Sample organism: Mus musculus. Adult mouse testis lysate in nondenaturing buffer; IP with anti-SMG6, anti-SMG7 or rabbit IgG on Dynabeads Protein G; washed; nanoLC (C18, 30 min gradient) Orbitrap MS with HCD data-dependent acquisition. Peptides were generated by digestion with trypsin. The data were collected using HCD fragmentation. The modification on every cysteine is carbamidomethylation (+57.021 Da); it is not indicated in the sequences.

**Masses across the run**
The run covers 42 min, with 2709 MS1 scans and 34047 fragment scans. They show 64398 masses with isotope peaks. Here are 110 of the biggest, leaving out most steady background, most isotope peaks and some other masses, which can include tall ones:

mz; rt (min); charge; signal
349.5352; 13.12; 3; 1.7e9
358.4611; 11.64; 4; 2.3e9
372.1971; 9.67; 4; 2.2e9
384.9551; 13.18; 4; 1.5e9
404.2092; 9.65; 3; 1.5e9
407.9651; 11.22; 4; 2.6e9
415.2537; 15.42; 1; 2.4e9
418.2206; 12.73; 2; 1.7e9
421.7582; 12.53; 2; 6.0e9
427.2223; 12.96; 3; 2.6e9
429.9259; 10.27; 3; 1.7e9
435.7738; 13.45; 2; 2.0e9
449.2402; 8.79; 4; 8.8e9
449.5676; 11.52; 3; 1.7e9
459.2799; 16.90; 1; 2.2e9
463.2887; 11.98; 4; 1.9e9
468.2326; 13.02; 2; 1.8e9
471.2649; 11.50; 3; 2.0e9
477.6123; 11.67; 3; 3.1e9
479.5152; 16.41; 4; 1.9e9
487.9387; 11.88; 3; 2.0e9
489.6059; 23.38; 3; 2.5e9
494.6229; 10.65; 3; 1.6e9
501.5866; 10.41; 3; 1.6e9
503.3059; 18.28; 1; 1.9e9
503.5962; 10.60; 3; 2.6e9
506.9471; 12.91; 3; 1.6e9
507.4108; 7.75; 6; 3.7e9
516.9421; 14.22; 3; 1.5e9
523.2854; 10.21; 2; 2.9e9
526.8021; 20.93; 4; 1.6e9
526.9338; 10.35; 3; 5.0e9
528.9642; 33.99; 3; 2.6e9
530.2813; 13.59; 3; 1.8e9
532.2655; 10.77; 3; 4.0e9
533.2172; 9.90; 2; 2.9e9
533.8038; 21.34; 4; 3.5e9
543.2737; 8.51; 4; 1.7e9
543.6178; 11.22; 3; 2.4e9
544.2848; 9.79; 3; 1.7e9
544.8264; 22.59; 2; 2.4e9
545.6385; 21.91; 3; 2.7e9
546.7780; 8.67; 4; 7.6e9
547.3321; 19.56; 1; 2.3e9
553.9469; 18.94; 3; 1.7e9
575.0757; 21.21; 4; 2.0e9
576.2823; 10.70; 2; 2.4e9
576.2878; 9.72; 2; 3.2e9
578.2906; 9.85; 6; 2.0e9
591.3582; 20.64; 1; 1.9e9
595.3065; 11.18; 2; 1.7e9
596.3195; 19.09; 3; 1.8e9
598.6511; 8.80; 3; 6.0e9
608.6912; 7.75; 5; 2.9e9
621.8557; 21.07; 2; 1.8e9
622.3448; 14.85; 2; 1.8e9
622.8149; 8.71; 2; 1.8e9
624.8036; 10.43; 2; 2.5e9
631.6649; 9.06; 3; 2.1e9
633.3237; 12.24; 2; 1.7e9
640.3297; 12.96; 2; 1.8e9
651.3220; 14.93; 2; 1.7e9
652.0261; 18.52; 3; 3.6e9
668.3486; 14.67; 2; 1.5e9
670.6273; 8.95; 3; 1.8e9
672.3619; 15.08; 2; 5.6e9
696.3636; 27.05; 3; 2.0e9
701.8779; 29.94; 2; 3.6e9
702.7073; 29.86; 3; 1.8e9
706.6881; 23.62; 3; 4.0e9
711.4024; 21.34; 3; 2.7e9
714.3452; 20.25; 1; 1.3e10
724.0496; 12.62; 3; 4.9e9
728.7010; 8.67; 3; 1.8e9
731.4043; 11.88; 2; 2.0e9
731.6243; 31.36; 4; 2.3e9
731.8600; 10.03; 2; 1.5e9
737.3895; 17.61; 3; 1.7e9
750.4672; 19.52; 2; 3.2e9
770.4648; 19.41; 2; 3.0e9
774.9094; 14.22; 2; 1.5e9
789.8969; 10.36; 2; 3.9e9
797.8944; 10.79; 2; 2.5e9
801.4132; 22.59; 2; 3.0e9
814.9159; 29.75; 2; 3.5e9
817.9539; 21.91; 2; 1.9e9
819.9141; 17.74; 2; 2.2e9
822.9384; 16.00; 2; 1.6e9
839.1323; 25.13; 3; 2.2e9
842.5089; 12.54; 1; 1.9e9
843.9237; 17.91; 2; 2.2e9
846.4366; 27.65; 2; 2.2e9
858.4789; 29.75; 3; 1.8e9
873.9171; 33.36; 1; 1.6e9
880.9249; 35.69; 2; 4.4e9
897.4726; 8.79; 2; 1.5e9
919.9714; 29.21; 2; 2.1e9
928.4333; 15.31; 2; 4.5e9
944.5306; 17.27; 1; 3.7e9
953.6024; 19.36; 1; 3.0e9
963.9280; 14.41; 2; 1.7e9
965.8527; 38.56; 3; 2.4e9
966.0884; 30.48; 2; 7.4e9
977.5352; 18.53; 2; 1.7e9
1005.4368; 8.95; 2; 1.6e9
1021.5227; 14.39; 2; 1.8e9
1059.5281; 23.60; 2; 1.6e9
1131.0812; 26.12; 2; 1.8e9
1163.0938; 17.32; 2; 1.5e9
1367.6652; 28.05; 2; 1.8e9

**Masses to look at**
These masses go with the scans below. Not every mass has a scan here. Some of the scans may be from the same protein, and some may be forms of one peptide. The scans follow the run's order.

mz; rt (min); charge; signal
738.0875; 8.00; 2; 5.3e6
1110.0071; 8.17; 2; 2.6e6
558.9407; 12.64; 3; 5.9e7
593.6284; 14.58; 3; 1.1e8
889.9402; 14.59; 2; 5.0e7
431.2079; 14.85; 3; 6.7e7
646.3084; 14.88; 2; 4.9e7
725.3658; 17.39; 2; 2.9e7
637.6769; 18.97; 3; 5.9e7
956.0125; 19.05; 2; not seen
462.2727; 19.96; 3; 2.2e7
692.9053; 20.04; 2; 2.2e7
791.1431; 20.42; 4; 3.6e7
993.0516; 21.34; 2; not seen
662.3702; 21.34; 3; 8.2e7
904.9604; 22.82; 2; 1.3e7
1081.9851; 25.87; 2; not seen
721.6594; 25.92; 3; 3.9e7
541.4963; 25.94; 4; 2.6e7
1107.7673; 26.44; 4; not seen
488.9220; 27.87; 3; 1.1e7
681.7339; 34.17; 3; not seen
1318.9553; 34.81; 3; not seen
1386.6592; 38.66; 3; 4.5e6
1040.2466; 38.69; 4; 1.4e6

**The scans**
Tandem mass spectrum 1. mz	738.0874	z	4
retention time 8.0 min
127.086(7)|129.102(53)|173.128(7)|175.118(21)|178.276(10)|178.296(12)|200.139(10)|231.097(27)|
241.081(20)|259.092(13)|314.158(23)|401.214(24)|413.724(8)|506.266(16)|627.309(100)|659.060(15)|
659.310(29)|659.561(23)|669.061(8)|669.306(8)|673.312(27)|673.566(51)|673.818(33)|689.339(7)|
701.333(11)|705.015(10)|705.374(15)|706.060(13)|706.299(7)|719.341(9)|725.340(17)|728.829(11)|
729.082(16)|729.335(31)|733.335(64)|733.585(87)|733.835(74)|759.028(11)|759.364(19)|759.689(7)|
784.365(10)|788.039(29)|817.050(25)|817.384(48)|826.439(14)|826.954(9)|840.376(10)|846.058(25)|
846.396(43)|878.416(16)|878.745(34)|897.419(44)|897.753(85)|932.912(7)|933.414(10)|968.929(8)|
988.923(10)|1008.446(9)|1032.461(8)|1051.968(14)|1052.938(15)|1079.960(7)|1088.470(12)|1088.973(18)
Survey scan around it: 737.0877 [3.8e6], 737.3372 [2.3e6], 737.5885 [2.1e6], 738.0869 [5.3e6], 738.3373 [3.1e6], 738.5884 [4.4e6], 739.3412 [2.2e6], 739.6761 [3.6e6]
Sequence: EEGPSSSTGQHRQPQEEEEAKPEPER as its M+1 isotope
Probability correct: 98%
Not ruled out: -
Fragment assignments: 175.12 is y1; 200.14 is AK internal; 231.10 is a2; 241.08 is b2-H2O; 259.09 is b2; 314.16 is y5(2+); 401.21 is y3; 413.72 is y7(2+); 627.31 is y5; 659.06 is y23(4+); 659.31 is y23(4+)+i; 659.56 is y23(4+)+2i; 673.31 is y24(4+); 673.57 is y24(4+)+i; 673.82 is y24(4+)+2i; 725.34 is y18(3+); 733.34 is p-H2O(4+); 733.59 is p-NH3(4+); 733.84 is p-NH3(4+)+i; 759.03 is y19(3+); 759.36 is y19(3+)+i; 784.37 is y13(2+); 788.04 is y20(3+); 817.05 is y21(3+); 817.38 is y21(3+)+i; 826.44 is y7; 846.06 is y22(3+); 846.40 is y22(3+)+i; 878.42 is y23(3+); 878.75 is y23(3+)+i; 897.42 is y24(3+); 897.75 is y24(3+)+i; 932.91 is b17(2+); 933.41 is b17(2+)+i; 988.92 is b18-NH3(2+); 1052.94 is b19-H2O(2+); 1088.47 is b20-H2O(2+); 1088.97 is b20-H2O(2+)+i

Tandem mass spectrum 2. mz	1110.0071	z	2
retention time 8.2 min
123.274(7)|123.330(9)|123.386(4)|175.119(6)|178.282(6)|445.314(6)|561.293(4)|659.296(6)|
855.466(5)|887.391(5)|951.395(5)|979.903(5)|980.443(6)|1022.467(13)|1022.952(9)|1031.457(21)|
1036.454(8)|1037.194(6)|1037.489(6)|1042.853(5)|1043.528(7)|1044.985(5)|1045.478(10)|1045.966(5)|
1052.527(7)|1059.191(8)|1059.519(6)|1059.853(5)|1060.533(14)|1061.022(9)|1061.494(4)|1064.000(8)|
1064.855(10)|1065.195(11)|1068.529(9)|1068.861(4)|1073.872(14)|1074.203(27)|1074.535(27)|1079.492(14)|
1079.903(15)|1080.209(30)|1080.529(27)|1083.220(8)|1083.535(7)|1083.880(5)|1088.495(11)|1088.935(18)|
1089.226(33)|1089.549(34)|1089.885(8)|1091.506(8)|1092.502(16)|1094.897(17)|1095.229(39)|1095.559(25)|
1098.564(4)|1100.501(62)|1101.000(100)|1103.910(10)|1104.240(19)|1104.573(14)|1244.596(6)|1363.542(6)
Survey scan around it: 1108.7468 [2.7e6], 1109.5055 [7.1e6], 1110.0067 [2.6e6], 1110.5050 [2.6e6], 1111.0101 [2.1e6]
Sequence: ERERECNPPNSQPASYQR as its M+1 isotope
Probability correct: 55%
Not ruled out: -
Fragment assignments: 175.12 is y1; 1022.47 is b17(2+); 1036.45 is y17-NH3(2+); 1044.99 is y17(2+); 1045.48 is y17(2+)+i; 1100.50 is p-H2O(2+); 1101.00 is p-NH3(2+); 1244.60 is y11

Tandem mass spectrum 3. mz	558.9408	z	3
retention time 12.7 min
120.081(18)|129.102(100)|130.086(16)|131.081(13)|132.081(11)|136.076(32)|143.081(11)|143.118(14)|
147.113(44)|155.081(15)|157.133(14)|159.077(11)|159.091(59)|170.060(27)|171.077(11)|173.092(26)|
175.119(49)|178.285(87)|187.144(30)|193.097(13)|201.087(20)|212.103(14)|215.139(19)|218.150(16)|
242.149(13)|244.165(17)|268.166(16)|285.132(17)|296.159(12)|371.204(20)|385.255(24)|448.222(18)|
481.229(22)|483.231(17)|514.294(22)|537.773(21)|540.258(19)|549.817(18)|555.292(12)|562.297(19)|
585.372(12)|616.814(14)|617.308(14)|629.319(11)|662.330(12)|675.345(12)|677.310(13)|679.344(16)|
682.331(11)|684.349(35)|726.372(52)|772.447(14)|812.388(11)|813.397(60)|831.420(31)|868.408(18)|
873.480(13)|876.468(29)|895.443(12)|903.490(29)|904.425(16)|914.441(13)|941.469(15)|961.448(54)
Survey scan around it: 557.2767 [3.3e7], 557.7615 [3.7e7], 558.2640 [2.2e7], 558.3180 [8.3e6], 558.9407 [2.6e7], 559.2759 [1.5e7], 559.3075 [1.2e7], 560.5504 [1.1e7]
Sequence: EAIESAIGGNAYQHSK
Probability correct: 99%
Not ruled out: -
Fragment assignments: 129.10 is y1-H2O; 130.09 is y1-NH3; 136.08 is Y immonium; 147.11 is y1; 173.09 is a2; 201.09 is b2; 242.15 is AIG internal; 296.16 is b3-H2O; 371.20 is y3; 481.23 is y9(2+); 537.77 is y10(2+); 662.33 is y5; 904.43 is y8; 961.45 is y9

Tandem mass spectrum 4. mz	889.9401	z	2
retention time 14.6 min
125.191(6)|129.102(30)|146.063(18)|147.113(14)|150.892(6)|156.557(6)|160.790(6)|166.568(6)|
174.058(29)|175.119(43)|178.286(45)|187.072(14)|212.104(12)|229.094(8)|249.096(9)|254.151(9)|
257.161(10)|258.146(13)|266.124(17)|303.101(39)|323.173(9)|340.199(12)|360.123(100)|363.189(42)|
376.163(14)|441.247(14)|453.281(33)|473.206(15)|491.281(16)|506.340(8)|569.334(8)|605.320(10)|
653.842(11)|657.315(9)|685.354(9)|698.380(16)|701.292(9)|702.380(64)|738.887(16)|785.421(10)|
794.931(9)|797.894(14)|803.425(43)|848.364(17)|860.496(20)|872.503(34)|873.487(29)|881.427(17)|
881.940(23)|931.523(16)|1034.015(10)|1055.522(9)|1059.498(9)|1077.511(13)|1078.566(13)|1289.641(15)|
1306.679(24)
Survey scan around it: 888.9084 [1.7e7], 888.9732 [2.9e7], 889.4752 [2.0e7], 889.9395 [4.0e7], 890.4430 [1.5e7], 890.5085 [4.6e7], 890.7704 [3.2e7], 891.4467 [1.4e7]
Sequence: (ac)-MEGINNFKTPNKSEK
Probability correct: 99%
Not ruled out: -
Fragment assignments: 129.10 is y1-H2O; 146.06 is a1; 147.11 is y1; 174.06 is b1; 187.07 is EG internal; 212.10 is PN internal; 229.09 is NN internal; 258.15 is y2-H2O; 303.10 is b2; 340.20 is PNK internal; 360.12 is b3; 363.19 is y3; 376.16 is NNF internal; 441.25 is KTPN internal; 473.21 is b4; 491.28 is y4; 605.32 is y5; 653.84 is y11(2+); 685.35 is y6-NH3; 701.29 is b6; 702.38 is y6; 738.89 is y13(2+); 785.42 is y7-H2O; 803.43 is y7; 848.36 is b7; 881.43 is p-NH3(2+); 931.52 is y8; 1059.50 is b9-H2O; 1077.51 is b9; 1289.64 is y11-NH3; 1306.68 is y11

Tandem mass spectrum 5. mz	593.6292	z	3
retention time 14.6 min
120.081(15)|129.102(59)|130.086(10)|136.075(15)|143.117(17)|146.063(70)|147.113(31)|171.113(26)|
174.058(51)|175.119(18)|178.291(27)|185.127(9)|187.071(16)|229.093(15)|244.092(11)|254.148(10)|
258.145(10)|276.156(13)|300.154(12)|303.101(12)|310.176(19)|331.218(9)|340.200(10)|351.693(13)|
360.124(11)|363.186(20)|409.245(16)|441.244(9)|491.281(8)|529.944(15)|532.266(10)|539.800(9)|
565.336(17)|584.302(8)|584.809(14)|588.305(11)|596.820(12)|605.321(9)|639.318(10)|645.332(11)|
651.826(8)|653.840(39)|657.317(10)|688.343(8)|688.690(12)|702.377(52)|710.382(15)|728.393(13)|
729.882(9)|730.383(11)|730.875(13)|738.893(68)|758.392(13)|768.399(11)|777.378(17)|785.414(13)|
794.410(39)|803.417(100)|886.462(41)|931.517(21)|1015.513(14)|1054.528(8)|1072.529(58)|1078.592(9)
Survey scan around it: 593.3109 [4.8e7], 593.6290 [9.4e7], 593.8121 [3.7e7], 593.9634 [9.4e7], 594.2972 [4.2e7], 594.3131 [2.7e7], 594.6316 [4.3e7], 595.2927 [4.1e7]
Same neutral mass as scan 4, in a different charge state and at about the same time. Recurring here: that scan's y3, y4, y5, y6, y7, y8, y11(2+) and y13(2+).
Sequence: (ac)-MEGINNFKTPNKSEK
Probability correct: 99%
Not ruled out: -
Fragment assignments: 120.08 is F immonium; 129.10 is y1-H2O; 130.09 is y1-NH3; 143.12 is GI-CO internal; 146.06 is a1; 147.11 is y1; 171.11 is GI internal; 174.06 is b1; 187.07 is EG internal; 229.09 is NN internal; 258.15 is y2-H2O; 276.16 is y2; 300.15 is EGI internal; 303.10 is b2; 340.20 is PNK internal; 351.69 is y6(2+); 360.12 is b3; 363.19 is y3; 441.24 is KTPN internal; 491.28 is y4; 539.80 is y9(2+); 588.31 is y5-NH3; 596.82 is y10(2+); 605.32 is y5; 645.33 is y11-NH3(2+); 653.84 is y11(2+); 702.38 is y6; 710.38 is y12(2+); 729.88 is y13-H2O(2+); 730.38 is y13-NH3(2+); 738.89 is y13(2+); 785.41 is y7-H2O; 794.41 is y14-H2O(2+); 803.42 is y7; 931.52 is y8; 1078.59 is y9

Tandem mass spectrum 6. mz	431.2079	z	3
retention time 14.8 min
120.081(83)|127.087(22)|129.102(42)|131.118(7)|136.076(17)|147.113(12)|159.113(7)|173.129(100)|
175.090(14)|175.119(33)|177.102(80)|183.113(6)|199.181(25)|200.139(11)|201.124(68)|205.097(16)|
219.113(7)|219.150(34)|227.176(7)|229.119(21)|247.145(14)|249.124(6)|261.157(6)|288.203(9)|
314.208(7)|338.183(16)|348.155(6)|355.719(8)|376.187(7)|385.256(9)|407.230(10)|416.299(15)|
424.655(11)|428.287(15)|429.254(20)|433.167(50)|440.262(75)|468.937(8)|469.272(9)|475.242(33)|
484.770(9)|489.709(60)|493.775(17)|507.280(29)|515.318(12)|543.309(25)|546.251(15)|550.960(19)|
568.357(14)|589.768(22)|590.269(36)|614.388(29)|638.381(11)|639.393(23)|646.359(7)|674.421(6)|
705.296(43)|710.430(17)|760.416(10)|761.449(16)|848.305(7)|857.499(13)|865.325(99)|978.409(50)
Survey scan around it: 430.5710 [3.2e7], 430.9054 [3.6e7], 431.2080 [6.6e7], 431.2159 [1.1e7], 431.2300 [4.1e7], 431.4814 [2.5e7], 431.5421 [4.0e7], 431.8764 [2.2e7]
Sequence: ISLLCDDHYR
Probability correct: 99%
Not ruled out: -
Fragment assignments: 136.08 is Y immonium; 173.13 is a2; 175.12 is y1; 183.11 is b2-H2O; 199.18 is LL-CO internal; 201.12 is b2; 227.18 is LL internal; 314.21 is b3; 338.18 is y2; 424.66 is y6-NH3(2+); 433.17 is y6(2+); 475.24 is y3; 489.71 is y7(2+); 546.25 is y8(2+); 589.77 is y9(2+); 590.27 is y4; 705.30 is y5; 848.31 is y6-NH3; 865.33 is y6; 978.41 is y7
Apparently also in the isolation window: GFVEFAAKPPAR, charge 3, m/z 430.57; its peaks: 205.10 is b2; 440.26 is y4; 568.36 is y5; 639.39 is y6; 710.43 is y7; 857.50 is y8

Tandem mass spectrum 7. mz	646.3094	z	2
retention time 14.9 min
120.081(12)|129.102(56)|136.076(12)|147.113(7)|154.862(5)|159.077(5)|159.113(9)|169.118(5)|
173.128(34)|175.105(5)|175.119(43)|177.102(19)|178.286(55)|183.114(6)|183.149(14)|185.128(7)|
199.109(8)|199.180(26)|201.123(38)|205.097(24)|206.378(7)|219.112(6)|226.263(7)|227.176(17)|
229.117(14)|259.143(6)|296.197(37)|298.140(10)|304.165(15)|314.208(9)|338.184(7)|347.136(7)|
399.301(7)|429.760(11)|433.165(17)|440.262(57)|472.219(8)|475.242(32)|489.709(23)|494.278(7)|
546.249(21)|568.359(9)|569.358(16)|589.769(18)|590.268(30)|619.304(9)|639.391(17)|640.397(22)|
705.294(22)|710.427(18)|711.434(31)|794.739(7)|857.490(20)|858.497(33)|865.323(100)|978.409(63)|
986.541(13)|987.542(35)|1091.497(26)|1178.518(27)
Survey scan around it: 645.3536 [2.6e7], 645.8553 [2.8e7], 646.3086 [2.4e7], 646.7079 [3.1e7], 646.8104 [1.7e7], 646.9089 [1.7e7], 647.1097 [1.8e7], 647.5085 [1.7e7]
The same neutral mass as scan 6, at another charge and at about the same time. The peaks in common include scan 6's y4, y5, y6, y6(2+), y7, y7(2+), y8(2+) and y9(2+).
Sequence: ISLLCDDHYR
Probability correct: 99%
Not ruled out: -
Fragment assignments: 136.08 is Y immonium; 173.13 is a2; 175.12 is y1; 183.11 is b2-H2O; 199.18 is LL-CO internal; 201.12 is b2; 227.18 is LL internal; 296.20 is b3-H2O; 314.21 is b3; 338.18 is y2; 433.17 is y6(2+); 475.24 is y3; 489.71 is y7(2+); 546.25 is y8(2+); 589.77 is y9(2+); 590.27 is y4; 705.29 is y5; 865.32 is y6; 978.41 is y7; 1091.50 is y8; 1178.52 is y9

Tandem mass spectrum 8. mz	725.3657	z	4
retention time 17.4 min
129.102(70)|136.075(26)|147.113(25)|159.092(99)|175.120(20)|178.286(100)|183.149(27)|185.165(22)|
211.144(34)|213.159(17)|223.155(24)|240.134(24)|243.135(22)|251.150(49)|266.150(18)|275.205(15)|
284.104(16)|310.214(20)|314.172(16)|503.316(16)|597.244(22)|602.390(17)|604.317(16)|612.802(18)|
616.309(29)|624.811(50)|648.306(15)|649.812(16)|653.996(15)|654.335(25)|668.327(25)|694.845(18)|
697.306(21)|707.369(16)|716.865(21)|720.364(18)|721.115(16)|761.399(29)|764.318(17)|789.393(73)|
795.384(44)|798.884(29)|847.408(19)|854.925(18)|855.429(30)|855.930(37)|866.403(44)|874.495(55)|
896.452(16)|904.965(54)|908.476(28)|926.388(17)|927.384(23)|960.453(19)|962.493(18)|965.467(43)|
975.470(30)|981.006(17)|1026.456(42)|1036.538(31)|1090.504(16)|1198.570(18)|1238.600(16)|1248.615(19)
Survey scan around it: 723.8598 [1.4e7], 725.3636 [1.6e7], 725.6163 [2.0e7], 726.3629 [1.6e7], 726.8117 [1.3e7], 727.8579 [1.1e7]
Sequence: MRGETTLWNPGCDHAGIATQVVVEKK as its M+1 isotope
Probability correct: 60%
Not ruled out: MRGETTLWN(deam)PGCDHAGIATQVVVEKK (prob. 25%)
Fragment assignments (best match): 129.10 is y1-H2O; 147.11 is y1; 159.09 is W immonium; 275.21 is y2; 503.32 is y4; 602.39 is y5; 761.40 is a7; 789.39 is b7; 896.45 is y17-NH3(2+); 904.97 is y17(2+); 975.47 is b8; 1026.46 is b19-NH3(2+); 1090.50 is b20-NH3(2+); 1238.60 is b23-H2O(2+)

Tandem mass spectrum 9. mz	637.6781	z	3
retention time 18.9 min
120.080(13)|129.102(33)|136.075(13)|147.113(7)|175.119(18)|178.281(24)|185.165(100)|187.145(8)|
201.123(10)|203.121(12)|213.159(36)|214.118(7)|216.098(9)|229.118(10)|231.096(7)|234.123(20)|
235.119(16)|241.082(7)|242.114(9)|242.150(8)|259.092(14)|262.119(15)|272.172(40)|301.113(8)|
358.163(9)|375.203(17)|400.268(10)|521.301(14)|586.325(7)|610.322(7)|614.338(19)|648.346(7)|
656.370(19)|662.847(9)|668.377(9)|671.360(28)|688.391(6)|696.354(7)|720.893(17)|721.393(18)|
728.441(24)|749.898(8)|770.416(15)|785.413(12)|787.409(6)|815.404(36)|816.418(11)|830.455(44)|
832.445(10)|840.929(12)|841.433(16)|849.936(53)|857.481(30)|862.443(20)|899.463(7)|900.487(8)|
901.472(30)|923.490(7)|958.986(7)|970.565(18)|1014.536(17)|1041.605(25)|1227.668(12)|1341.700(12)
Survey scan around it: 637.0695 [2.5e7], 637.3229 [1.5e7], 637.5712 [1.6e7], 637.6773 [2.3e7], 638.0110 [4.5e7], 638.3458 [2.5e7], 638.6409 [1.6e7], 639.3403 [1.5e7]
Sequence: LVEEVNGEALESQLKPR
Probability correct: 99%
Not ruled out: -
Fragment assignments: 175.12 is y1; 185.17 is a2; 201.12 is VE-CO internal; 213.16 is b2; 214.12 is VN internal; 216.10 is SQ internal; 229.12 is VE internal; 231.10 is EE-CO internal; 241.08 is EE-H2O internal; 242.15 is QL internal; 259.09 is EE internal; 272.17 is y2; 301.11 is NGE internal; 358.16 is VEE internal; 400.27 is y3; 521.30 is y9(2+); 614.34 is y11(2+); 662.85 is y12-NH3(2+); 671.36 is y12(2+); 720.89 is y13(2+); 721.39 is y13(2+)+i; 728.44 is y6; 785.41 is y14(2+); 840.93 is y15-H2O(2+); 841.43 is y15-H2O(2+)+i; 849.94 is y15(2+); 857.48 is y7; 899.46 is y16(2+); 970.57 is y8; 1041.61 is y9; 1227.67 is y11; 1341.70 is y12

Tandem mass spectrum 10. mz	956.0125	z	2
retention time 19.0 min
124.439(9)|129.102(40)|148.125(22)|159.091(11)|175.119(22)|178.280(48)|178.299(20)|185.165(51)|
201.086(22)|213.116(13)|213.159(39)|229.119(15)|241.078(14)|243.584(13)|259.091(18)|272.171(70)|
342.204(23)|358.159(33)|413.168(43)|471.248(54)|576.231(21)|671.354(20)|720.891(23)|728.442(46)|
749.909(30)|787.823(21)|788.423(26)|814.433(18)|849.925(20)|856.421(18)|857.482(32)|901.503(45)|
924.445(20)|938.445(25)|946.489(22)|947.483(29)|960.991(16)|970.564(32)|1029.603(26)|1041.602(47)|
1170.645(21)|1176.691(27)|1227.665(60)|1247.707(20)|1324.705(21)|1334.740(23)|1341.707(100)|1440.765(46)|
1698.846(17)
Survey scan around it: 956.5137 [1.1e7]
Same neutral mass as scan 9, in a different charge state and at about the same time. Shared peaks include scan 9's y7, y8, y9, y11, y12, y12(2+), y13(2+) and y15(2+).
Sequence: LVEEVNGEALESQLKPR
Probability correct: 99%
Not ruled out: -
Fragment assignments: 175.12 is y1; 185.17 is a2; 201.09 is EA internal; 213.16 is b2; 229.12 is VE internal; 259.09 is EE internal; 272.17 is y2; 342.20 is b3; 358.16 is VEE internal; 471.25 is b4; 671.35 is y12(2+); 720.89 is y13(2+); 728.44 is y6; 849.93 is y15(2+); 857.48 is y7; 970.56 is y8; 1041.60 is y9; 1170.65 is y10; 1227.67 is y11; 1341.71 is y12; 1440.77 is y13; 1698.85 is y15

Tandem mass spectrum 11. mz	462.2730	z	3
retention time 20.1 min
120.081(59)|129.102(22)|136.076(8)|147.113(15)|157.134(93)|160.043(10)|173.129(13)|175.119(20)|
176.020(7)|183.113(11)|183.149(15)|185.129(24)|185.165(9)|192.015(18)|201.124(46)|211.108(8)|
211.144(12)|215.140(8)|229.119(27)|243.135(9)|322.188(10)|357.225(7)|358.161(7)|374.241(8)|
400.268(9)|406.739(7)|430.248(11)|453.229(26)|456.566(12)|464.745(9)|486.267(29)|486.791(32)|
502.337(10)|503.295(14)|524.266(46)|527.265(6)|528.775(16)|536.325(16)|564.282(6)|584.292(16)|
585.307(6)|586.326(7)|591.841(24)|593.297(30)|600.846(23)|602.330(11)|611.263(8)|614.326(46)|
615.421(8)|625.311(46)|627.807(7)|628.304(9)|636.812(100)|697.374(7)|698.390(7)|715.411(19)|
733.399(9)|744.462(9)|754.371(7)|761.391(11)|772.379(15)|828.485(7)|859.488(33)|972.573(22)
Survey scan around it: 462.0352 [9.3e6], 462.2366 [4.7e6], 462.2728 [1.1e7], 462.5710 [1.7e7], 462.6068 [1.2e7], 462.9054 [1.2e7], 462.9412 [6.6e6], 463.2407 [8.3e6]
Sequence: ALEVLDEIKVQK
Probability correct: 99%
Not ruled out: -
Fragment assignments: 129.10 is y1-H2O; 147.11 is y1; 157.13 is a2; 185.13 is b2; 358.16 is LDE internal; 374.24 is y3; 430.25 is y7(2+); 486.79 is y8(2+); 502.34 is y4; 536.33 is y9(2+); 591.84 is y10-H2O(2+); 600.85 is y10(2+); 615.42 is y5; 744.46 is y6; 859.49 is y7; 972.57 is y8

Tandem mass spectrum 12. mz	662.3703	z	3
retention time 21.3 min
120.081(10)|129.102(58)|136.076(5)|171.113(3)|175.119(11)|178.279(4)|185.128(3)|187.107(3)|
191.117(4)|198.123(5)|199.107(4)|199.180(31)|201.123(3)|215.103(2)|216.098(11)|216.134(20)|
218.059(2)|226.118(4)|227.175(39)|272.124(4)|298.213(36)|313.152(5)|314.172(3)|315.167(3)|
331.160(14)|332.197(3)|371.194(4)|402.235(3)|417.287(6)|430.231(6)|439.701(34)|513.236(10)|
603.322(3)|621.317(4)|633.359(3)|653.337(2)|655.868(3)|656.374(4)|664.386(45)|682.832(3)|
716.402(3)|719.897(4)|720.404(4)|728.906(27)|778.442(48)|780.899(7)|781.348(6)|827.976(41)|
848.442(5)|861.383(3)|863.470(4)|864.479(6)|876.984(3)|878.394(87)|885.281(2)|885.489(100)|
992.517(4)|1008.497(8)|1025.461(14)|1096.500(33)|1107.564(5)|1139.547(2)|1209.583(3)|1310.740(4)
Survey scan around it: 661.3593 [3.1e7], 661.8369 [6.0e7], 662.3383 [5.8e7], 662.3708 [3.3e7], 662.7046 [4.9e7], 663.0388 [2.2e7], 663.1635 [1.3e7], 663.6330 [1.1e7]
Sequence: SKDVVEPLLRPQWYVR
Probability correct: 90%
Not ruled out: -
Fragment assignments: 136.08 is Y immonium; 175.12 is y1; 187.11 is DV-CO internal; 198.12 is b2-H2O; 199.11 is b2-NH3; 199.18 is LL-CO internal; 215.10 is DV internal; 216.13 is b2; 226.12 is PQ internal; 227.18 is LL internal; 313.15 is b3-H2O; 314.17 is DVV internal; 331.16 is b3; 402.24 is a4; 430.23 is b4; 633.36 is y15(3+); 655.87 is y10-NH3(2+); 656.37 is y10-NH3(2+)+i; 664.39 is y10(2+); 719.90 is y11-H2O(2+); 720.40 is y11-H2O(2+)+i; 728.91 is y11(2+); 778.44 is y12(2+); 827.98 is y13(2+); 848.44 is y6; 885.49 is y14(2+); 1310.74 is y10-NH3

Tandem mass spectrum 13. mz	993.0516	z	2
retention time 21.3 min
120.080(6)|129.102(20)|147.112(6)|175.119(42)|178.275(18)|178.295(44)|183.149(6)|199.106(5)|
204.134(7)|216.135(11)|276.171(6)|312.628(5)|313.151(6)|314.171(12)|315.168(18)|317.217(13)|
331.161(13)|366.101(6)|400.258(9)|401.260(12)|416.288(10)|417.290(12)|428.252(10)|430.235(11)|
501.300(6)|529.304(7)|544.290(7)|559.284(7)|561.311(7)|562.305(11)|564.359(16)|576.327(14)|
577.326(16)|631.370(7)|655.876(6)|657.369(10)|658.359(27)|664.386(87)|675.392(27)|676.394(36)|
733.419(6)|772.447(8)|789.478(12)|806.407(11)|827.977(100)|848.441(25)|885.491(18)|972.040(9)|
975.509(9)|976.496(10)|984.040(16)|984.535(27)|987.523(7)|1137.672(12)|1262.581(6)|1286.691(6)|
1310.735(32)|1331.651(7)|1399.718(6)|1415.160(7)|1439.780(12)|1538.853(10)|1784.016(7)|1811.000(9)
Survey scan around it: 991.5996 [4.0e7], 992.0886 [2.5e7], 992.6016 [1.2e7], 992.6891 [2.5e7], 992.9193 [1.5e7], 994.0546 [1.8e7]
Same neutral mass as scan 12, at another charge and at about the same time. Recurring here: scan 12's b2, b3, b4, y1, y6, y10(2+), y13(2+) and y14(2+).
Sequence: SKDVVEPLLRPQWYVR
Probability correct: 90%
Not ruled out: -
Fragment assignments: 175.12 is y1; 199.11 is b2-NH3; 216.14 is b2; 313.15 is b3-H2O; 314.17 is DVV internal; 331.16 is b3; 430.24 is b4; 529.30 is b5; 655.88 is y10-NH3(2+); 664.39 is y10(2+); 827.98 is y13(2+); 848.44 is y6; 885.49 is y14(2+); 984.04 is p-H2O(2+); 984.54 is p-NH3(2+); 987.52 is y7-NH3; 1137.67 is b10; 1310.74 is y10-NH3; 1439.78 is y11-NH3; 1538.85 is y12-NH3; 1811.00 is b15

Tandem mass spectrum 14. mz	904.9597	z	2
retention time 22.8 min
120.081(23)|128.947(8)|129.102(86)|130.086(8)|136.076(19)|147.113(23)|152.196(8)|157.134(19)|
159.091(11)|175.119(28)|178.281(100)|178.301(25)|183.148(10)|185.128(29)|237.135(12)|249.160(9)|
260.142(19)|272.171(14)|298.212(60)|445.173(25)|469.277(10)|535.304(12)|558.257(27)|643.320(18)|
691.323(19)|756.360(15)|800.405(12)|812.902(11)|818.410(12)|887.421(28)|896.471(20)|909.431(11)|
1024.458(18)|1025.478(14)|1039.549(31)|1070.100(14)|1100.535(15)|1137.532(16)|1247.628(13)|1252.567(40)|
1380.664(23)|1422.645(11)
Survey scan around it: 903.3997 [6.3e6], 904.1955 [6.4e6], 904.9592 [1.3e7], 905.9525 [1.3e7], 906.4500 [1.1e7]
Sequence: AILMKDLDAFENETAK
Probability correct: 99%
Not ruled out: -
Fragment assignments: 120.08 is F immonium; 129.10 is y1-H2O; 130.09 is y1-NH3; 147.11 is y1; 157.13 is a2; 185.13 is b2; 298.21 is b3; 691.32 is y6; 756.36 is y13(2+); 812.90 is y14(2+); 909.43 is y8; 1024.46 is y9; 1137.53 is y10; 1247.63 is b11; 1252.57 is y11; 1380.66 is y12

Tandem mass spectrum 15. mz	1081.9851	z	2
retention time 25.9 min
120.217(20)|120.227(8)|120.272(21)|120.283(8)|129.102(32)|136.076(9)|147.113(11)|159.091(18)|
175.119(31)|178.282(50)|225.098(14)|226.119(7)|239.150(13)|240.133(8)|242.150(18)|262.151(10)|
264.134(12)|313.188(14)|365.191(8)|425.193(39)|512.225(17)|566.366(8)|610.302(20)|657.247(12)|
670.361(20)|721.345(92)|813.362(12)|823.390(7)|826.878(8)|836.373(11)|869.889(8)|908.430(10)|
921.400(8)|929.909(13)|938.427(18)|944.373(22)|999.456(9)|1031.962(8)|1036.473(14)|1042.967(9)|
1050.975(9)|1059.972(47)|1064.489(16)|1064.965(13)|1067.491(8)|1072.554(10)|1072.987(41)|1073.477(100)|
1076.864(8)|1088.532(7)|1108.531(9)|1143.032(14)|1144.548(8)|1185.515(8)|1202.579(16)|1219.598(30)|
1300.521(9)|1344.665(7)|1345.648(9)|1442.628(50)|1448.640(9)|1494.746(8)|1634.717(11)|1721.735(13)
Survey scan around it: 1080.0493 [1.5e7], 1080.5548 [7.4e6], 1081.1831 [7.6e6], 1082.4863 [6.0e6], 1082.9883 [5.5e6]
Sequence: TWHSWMDNIRDWCISR
Probability correct: 99%
Not ruled out: -
Fragment assignments: 159.09 is W immonium; 175.12 is y1; 225.10 is HS internal; 262.15 is y2; 425.19 is b3; 512.23 is b4; 610.30 is y9(2+); 721.35 is y5; 836.37 is y6; 869.89 is y13(2+); 929.91 is y14-NH3(2+); 938.43 is y14(2+); 944.37 is b7; 1072.99 is p-H2O(2+); 1073.48 is p-NH3(2+); 1088.53 is y8-NH3; 1202.58 is y9-NH3; 1219.60 is y9; 1442.63 is b11; 1448.64 is y11-NH3; 1634.72 is y12-NH3

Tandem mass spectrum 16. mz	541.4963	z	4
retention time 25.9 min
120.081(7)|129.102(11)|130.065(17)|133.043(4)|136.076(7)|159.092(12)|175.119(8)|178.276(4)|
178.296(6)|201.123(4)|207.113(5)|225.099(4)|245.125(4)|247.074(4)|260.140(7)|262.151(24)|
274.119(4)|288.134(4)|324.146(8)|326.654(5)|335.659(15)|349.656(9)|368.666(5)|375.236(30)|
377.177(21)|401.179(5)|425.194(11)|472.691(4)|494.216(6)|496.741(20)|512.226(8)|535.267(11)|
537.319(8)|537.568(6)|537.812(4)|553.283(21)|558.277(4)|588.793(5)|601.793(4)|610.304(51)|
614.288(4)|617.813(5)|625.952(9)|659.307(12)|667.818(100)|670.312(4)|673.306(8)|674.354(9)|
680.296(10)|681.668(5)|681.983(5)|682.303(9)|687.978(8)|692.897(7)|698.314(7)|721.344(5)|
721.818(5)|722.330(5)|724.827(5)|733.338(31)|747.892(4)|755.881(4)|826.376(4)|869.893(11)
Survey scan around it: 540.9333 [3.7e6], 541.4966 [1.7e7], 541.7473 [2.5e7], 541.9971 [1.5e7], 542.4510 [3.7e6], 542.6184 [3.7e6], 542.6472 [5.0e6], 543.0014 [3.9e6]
The same neutral mass as scan 15, at another charge and at about the same time. Recurring here: that scan's b3, b4, y1, y2, y5, y9(2+) and y13(2+).
Sequence: TWHSWMDNIRDWCISR
Probability correct: 99%
Not ruled out: -
Fragment assignments: 133.04 is C(cam) immonium; 159.09 is W immonium; 175.12 is y1; 201.12 is IS internal; 225.10 is HS internal; 245.13 is y2-NH3; 247.07 is MD internal; 260.14 is a2; 262.15 is y2; 274.12 is SW internal; 288.13 is b2; 324.15 is WH internal; 349.66 is b5(2+); 375.24 is y3; 425.19 is b3; 472.69 is b7(2+); 494.22 is b4-H2O; 496.74 is y7(2+); 512.23 is b4; 535.27 is y4; 553.28 is y8(2+); 601.79 is y9-NH3(2+); 610.30 is y9(2+); 625.95 is y14(3+); 659.31 is y10-NH3(2+); 667.82 is y10(2+); 680.30 is b5-H2O; 687.98 is y15(3+); 721.34 is y5; 721.82 is b11(2+); 724.83 is y11-NH3(2+); 733.34 is y11(2+); 826.38 is y12(2+); 869.89 is y13(2+)

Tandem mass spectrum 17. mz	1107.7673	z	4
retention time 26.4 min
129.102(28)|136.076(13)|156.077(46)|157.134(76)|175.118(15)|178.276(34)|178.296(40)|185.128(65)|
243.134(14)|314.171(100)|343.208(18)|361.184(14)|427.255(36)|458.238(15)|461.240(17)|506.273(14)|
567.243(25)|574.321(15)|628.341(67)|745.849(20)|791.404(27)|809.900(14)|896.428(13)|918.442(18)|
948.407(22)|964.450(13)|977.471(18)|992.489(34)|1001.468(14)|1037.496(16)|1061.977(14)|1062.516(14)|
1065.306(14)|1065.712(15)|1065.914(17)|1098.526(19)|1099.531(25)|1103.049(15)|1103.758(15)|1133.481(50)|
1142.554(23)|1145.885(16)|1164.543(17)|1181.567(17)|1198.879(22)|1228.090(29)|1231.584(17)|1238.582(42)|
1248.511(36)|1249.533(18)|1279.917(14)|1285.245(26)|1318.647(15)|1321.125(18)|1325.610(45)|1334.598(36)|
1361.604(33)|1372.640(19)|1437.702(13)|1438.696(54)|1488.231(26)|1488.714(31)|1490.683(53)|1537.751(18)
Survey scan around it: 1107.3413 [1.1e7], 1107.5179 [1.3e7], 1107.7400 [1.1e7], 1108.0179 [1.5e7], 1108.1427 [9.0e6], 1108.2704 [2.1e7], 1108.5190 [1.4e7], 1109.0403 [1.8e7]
Sequence: AIELFCVCTNEDPKDRPSAAHIVEALELDGQCCGLSSKH as its M+1 isotope
Probability correct: 70%
Not ruled out: AIELFCVCTN(deam)EDPKDRPSAAHIVEALELDGQCCGLSSKH (prob. 20%)
Fragment assignments (best match): 156.08 is y1; 157.13 is a2; 185.13 is b2; 243.13 is IE internal; 314.17 is b3; 427.26 is b4; 458.24 is y4; 567.24 is y10(2+); 574.32 is b5; 628.34 is y6; 918.44 is b24(3+); 948.41 is y8; 992.49 is y27(3+); 1133.48 is y10; 1198.88 is y32(3+); 1231.58 is y23-NH3(2+); 1248.51 is y11; 1285.25 is y34(3+); 1361.60 is y12; 1488.23 is y27(2+)

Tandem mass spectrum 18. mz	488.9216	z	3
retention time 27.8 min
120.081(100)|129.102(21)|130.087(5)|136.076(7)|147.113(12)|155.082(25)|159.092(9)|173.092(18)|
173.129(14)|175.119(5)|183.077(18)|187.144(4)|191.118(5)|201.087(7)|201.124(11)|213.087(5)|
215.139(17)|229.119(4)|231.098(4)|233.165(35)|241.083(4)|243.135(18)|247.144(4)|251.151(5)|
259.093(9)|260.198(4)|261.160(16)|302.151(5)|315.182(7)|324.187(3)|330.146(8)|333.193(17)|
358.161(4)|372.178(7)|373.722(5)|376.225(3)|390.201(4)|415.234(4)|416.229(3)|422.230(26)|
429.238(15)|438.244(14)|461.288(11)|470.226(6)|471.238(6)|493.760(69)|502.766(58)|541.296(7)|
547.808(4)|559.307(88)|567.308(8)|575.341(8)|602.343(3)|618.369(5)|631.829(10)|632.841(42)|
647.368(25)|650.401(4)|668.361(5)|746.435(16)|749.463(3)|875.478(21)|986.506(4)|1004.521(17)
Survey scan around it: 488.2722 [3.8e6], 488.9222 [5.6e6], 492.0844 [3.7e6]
Sequence: EAFLEEVWKWK
Probability correct: 99%
Not ruled out: -
Fragment assignments: 120.08 is F immonium; 129.10 is y1-H2O; 130.09 is y1-NH3; 147.11 is y1; 159.09 is W immonium; 173.09 is a2; 183.08 is b2-H2O; 201.09 is b2; 201.12 is EV-CO internal; 215.14 is LE-CO internal; 229.12 is EV internal; 231.10 is EE-CO internal; 233.17 is FL-CO internal; 241.08 is EE-H2O internal; 243.14 is LE internal; 259.09 is EE internal; 261.16 is FL internal; 315.18 is y2-H2O; 324.19 is y4(2+); 330.15 is b3-H2O; 333.19 is y2; 358.16 is EEV internal; 372.18 is LEE internal; 373.72 is y5(2+); 390.20 is FLE internal; 422.23 is y9(3+); 429.24 is y6-H2O(2+); 438.24 is y6(2+); 461.29 is y3; 493.76 is y7-H2O(2+); 502.77 is y7(2+); 559.31 is y8(2+); 632.84 is y9(2+); 647.37 is y4; 668.36 is y10(2+); 746.44 is y5; 875.48 is y6; 986.51 is y7-H2O; 1004.52 is y7

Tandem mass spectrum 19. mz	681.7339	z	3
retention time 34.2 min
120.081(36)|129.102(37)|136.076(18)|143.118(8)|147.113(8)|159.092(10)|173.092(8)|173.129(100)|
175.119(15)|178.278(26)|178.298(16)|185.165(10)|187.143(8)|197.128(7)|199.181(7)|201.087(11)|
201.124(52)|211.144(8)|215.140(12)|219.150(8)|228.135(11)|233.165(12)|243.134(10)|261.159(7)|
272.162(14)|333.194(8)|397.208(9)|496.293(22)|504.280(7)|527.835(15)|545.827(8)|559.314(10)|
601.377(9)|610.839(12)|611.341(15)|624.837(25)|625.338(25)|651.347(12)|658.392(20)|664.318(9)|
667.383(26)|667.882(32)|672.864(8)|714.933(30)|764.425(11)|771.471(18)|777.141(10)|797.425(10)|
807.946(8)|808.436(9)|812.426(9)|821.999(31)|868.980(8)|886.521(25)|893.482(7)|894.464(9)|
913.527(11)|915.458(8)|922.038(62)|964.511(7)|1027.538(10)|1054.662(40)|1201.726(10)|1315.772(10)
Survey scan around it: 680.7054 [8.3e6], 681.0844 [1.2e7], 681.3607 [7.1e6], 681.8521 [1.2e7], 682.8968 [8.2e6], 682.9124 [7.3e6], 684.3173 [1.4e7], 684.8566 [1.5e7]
Sequence: SLAETILNFPLDKSLLLR
Probability correct: 99%
Not ruled out: -
Fragment assignments: 120.08 is F immonium; 173.09 is AE-CO internal; 173.13 is a2; 175.12 is y1; 187.14 is TI-CO internal; 197.13 is TI-H2O internal; 201.09 is AE internal; 201.12 is b2; 211.14 is PL internal; 215.14 is TI internal; 228.14 is LN internal; 272.16 is b3; 527.84 is y9(2+); 658.39 is y11(2+); 714.93 is y12(2+); 771.47 is y13(2+); 822.00 is y14(2+); 886.52 is y15(2+); 913.53 is y16-NH3(2+); 922.04 is y16(2+); 1054.66 is y9; 1201.73 is y10; 1315.77 is y11

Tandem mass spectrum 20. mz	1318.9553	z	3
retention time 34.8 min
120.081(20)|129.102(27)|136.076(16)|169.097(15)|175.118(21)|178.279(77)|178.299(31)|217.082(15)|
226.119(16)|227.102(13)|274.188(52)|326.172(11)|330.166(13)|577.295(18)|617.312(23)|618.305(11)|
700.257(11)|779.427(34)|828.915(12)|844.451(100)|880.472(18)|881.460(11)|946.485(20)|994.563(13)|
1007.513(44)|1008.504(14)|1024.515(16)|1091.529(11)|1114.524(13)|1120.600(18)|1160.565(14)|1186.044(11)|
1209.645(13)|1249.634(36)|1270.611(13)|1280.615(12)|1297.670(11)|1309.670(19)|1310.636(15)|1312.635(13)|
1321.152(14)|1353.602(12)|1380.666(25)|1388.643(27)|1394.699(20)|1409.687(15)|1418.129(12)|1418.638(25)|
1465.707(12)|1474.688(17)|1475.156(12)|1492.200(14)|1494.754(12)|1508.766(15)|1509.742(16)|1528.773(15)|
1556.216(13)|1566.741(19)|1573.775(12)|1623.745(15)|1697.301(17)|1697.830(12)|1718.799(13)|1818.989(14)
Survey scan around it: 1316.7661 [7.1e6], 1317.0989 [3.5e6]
Sequence: EAFQSFLDELHETGQLHSMSTWMELYPAVSTDVR
Probability correct: 90%
Not ruled out: -
Fragment assignments: 120.08 is F immonium; 136.08 is Y immonium; 175.12 is y1; 274.19 is y2; 330.17 is y6-NH3(2+); 577.30 is y5; 844.45 is y8; 1007.51 is y9; 1120.60 is y10; 1186.04 is b21-H2O(2+); 1249.63 is y11; 1353.60 is b23(2+); 1380.67 is y12; 1418.13 is b24(2+); 1418.64 is b24(2+)+i; 1474.69 is b25(2+); 1556.22 is b26(2+); 1566.74 is y13

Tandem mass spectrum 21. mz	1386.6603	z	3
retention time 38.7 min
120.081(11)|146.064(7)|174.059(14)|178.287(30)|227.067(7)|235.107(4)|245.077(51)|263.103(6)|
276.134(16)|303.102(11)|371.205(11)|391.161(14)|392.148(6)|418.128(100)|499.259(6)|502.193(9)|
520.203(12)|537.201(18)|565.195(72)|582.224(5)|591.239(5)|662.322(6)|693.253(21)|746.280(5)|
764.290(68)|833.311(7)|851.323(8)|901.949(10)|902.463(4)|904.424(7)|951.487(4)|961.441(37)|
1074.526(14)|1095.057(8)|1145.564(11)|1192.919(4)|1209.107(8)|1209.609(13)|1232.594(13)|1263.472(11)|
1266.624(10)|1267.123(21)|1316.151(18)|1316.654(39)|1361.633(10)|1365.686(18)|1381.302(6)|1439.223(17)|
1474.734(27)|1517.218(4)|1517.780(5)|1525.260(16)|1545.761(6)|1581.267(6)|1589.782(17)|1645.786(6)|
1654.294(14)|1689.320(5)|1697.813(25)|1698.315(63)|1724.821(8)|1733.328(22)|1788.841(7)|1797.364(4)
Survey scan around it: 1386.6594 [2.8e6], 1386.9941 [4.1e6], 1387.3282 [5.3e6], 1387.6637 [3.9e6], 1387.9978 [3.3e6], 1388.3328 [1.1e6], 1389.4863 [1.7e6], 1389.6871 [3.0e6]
Against scan 3, this peptide measures about 2483.16 Da heavier. Recurring here: that scan's y3, y5, y8 and y9.
Sequence: (ac)-MEDFQASEETAFVVDEVSSIVKEAIESAIGGNAYQHSK
Probability correct: 99%
Not ruled out: -
Fragment assignments: 120.08 is F immonium; 146.06 is a1; 174.06 is b1; 227.07 is ED-H2O internal; 235.11 is AY internal; 245.08 is ED internal; 263.10 is DF internal; 276.13 is FQ internal; 303.10 is b2; 371.21 is y3; 391.16 is DFQ internal; 418.13 is b3; 499.26 is y4; 520.20 is EDFQ internal; 537.20 is a4; 565.20 is b4; 662.32 is y5; 693.25 is b5; 746.28 is b6-H2O; 764.29 is b6; 833.31 is b7-H2O; 851.32 is b7; 901.95 is y17(2+); 904.42 is y8; 951.49 is y18(2+); 961.44 is y9; 1074.53 is y10; 1095.06 is y21(2+); 1145.56 is y11; 1209.11 is y23(2+); 1209.61 is y23(2+)+i; 1232.59 is y12; 1263.47 is b11-H2O; 1266.62 is y24(2+); 1267.12 is y24(2+)+i; 1316.15 is y25(2+); 1316.65 is y25(2+)+i; 1361.63 is y13; 1365.69 is y26(2+); 1439.22 is y27(2+); 1474.73 is y14; 1525.26 is y29(2+); 1545.76 is y15; 1581.27 is y30-NH3(2+); 1589.78 is y30(2+); 1645.79 is y31-NH3(2+); 1654.29 is y31(2+); 1689.32 is y32-NH3(2+); 1697.81 is y32(2+); 1698.32 is y32(2+)+i; 1724.82 is y33-NH3(2+); 1733.33 is y33(2+); 1788.84 is y34-NH3(2+); 1797.36 is y34(2+)

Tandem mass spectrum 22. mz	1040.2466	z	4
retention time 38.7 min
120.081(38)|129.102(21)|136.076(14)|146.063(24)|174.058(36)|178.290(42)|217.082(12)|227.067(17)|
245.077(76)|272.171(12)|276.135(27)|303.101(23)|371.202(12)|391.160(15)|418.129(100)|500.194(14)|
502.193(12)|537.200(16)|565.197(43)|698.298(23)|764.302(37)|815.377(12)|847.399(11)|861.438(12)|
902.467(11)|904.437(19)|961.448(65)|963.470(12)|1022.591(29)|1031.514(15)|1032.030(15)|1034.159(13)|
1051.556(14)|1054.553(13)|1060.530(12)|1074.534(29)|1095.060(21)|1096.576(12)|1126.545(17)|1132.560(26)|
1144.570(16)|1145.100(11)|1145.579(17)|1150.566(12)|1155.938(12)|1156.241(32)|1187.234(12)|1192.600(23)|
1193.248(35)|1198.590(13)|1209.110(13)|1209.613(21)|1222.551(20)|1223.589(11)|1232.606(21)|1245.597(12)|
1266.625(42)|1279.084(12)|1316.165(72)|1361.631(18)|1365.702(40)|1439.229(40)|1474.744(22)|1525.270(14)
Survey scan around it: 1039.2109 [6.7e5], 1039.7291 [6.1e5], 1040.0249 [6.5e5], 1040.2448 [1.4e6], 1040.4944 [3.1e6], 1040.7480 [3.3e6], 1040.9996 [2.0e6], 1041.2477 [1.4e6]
Same neutral mass as scan 21, in a different charge state and at about the same time. Shared peaks include scan 21's y14, y21(2+), y23(2+), y24(2+), y25(2+), y26(2+), y27(2+) and y29(2+).
Sequence: (ac)-MEDFQASEETAFVVDEVSSIVKEAIESAIGGNAYQHSK
Probability correct: 99%
Not ruled out: -
Fragment assignments: 120.08 is F immonium; 129.10 is y1-H2O; 136.08 is Y immonium; 146.06 is a1; 174.06 is b1; 217.08 is SE internal; 227.07 is ED-H2O internal; 245.08 is ED internal; 276.14 is FQ internal; 303.10 is b2; 371.20 is y3; 391.16 is DFQ internal; 418.13 is b3; 537.20 is a4; 565.20 is b4; 764.30 is b6; 847.40 is y7; 904.44 is y8; 961.45 is y9; 1051.56 is y20(2+); 1074.53 is y10; 1095.06 is y21(2+); 1145.58 is y11; 1198.59 is y34(3+); 1209.11 is y23(2+); 1209.61 is y23(2+)+i; 1232.61 is y12; 1266.63 is y24(2+); 1316.17 is y25(2+); 1361.63 is y13; 1365.70 is y26(2+); 1439.23 is y27(2+); 1474.74 is y14; 1525.27 is y29(2+)

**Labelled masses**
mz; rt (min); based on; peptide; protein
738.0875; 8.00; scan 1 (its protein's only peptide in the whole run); EEGPSSSTGQHRQPQEEEEAKPEPER as its M+1 isotope; Prpf40b (rests on one peptide)
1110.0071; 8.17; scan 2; ERERECNPPNSQPASYQR as its M+1 isotope (uncertain); Ppig, if the peptide is right
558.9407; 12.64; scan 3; EAIESAIGGNAYQHSK; Dynlt1
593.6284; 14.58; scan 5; (ac)-MEGINNFKTPNKSEK; Pbk
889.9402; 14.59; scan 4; (ac)-MEGINNFKTPNKSEK; Pbk
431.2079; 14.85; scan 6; ISLLCDDHYR; Pbk
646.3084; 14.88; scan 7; ISLLCDDHYR; Pbk
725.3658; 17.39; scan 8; MRGETTLWNPGCDHAGIATQVVVEKK as its M+1 isotope (uncertain); Vars1
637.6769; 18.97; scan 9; LVEEVNGEALESQLKPR; Exd2
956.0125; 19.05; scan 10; LVEEVNGEALESQLKPR; Exd2
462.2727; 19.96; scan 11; ALEVLDEIKVQK; Cct6b
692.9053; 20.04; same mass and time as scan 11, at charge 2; ALEVLDEIKVQK; Cct6b
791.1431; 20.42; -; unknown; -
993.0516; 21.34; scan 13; SKDVVEPLLRPQWYVR; Vars1
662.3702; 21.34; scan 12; SKDVVEPLLRPQWYVR; Vars1
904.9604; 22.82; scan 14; AILMKDLDAFENETAK; Chd1l
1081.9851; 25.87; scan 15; TWHSWMDNIRDWCISR; Vars1
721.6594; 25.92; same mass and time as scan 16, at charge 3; TWHSWMDNIRDWCISR; Vars1
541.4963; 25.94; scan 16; TWHSWMDNIRDWCISR; Vars1
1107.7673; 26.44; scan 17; AIELFCVCTNEDPKDRPSAAHIVEALELDGQCCGLSSKH as its M+1 isotope (uncertain); Pbk
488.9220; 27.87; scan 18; EAFLEEVWKWK; Vars1
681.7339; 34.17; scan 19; SLAETILNFPLDKSLLLR; Exd2
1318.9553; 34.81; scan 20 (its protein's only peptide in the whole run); EAFQSFLDELHETGQLHSMSTWMELYPAVSTDVR; Prpf40b (rests on one peptide)
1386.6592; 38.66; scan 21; (ac)-MEDFQASEETAFVVDEVSSIVKEAIESAIGGNAYQHSK; Dynlt1
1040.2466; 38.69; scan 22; (ac)-MEDFQASEETAFVVDEVSSIVKEAIESAIGGNAYQHSK; Dynlt1

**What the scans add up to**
- Scans 1 and 20: 2 peptides of Pre-mRNA-processing factor 40 homolog B (Prpf40b, Q80W14). These scans cover residues 243-268 and 495-528 of its 870 residues.
- Scans 3, 21 and 22: 2 peptides of Dynein light chain Tctex-type 1 (Dynlt1, P51807). These scans cover residues 1-38 of its 113 residues.
- Scans 4, 5, 6, 7 and 17: 3 peptides of Lymphokine-activated killer T-cell-originated protein kinase (Pbk, Q9JJ78). These scans cover residues 1-15, 65-74 and 292-330 of its 330 residues.
- Scans 8, 12, 13, 15, 16 and 18: 4 peptides of Valine--tRNA ligase (Vars1, Q9Z1Q9). These scans cover residues 369-394, 409-419, 665-680 and 707-722 of its 1263 residues.
- Scans 9, 10 and 19: 2 peptides of Exonuclease 3'-5' domain-containing protein 2 (Exd2, Q8VEG4). These scans cover residues 238-255 and 329-345 of its 650 residues.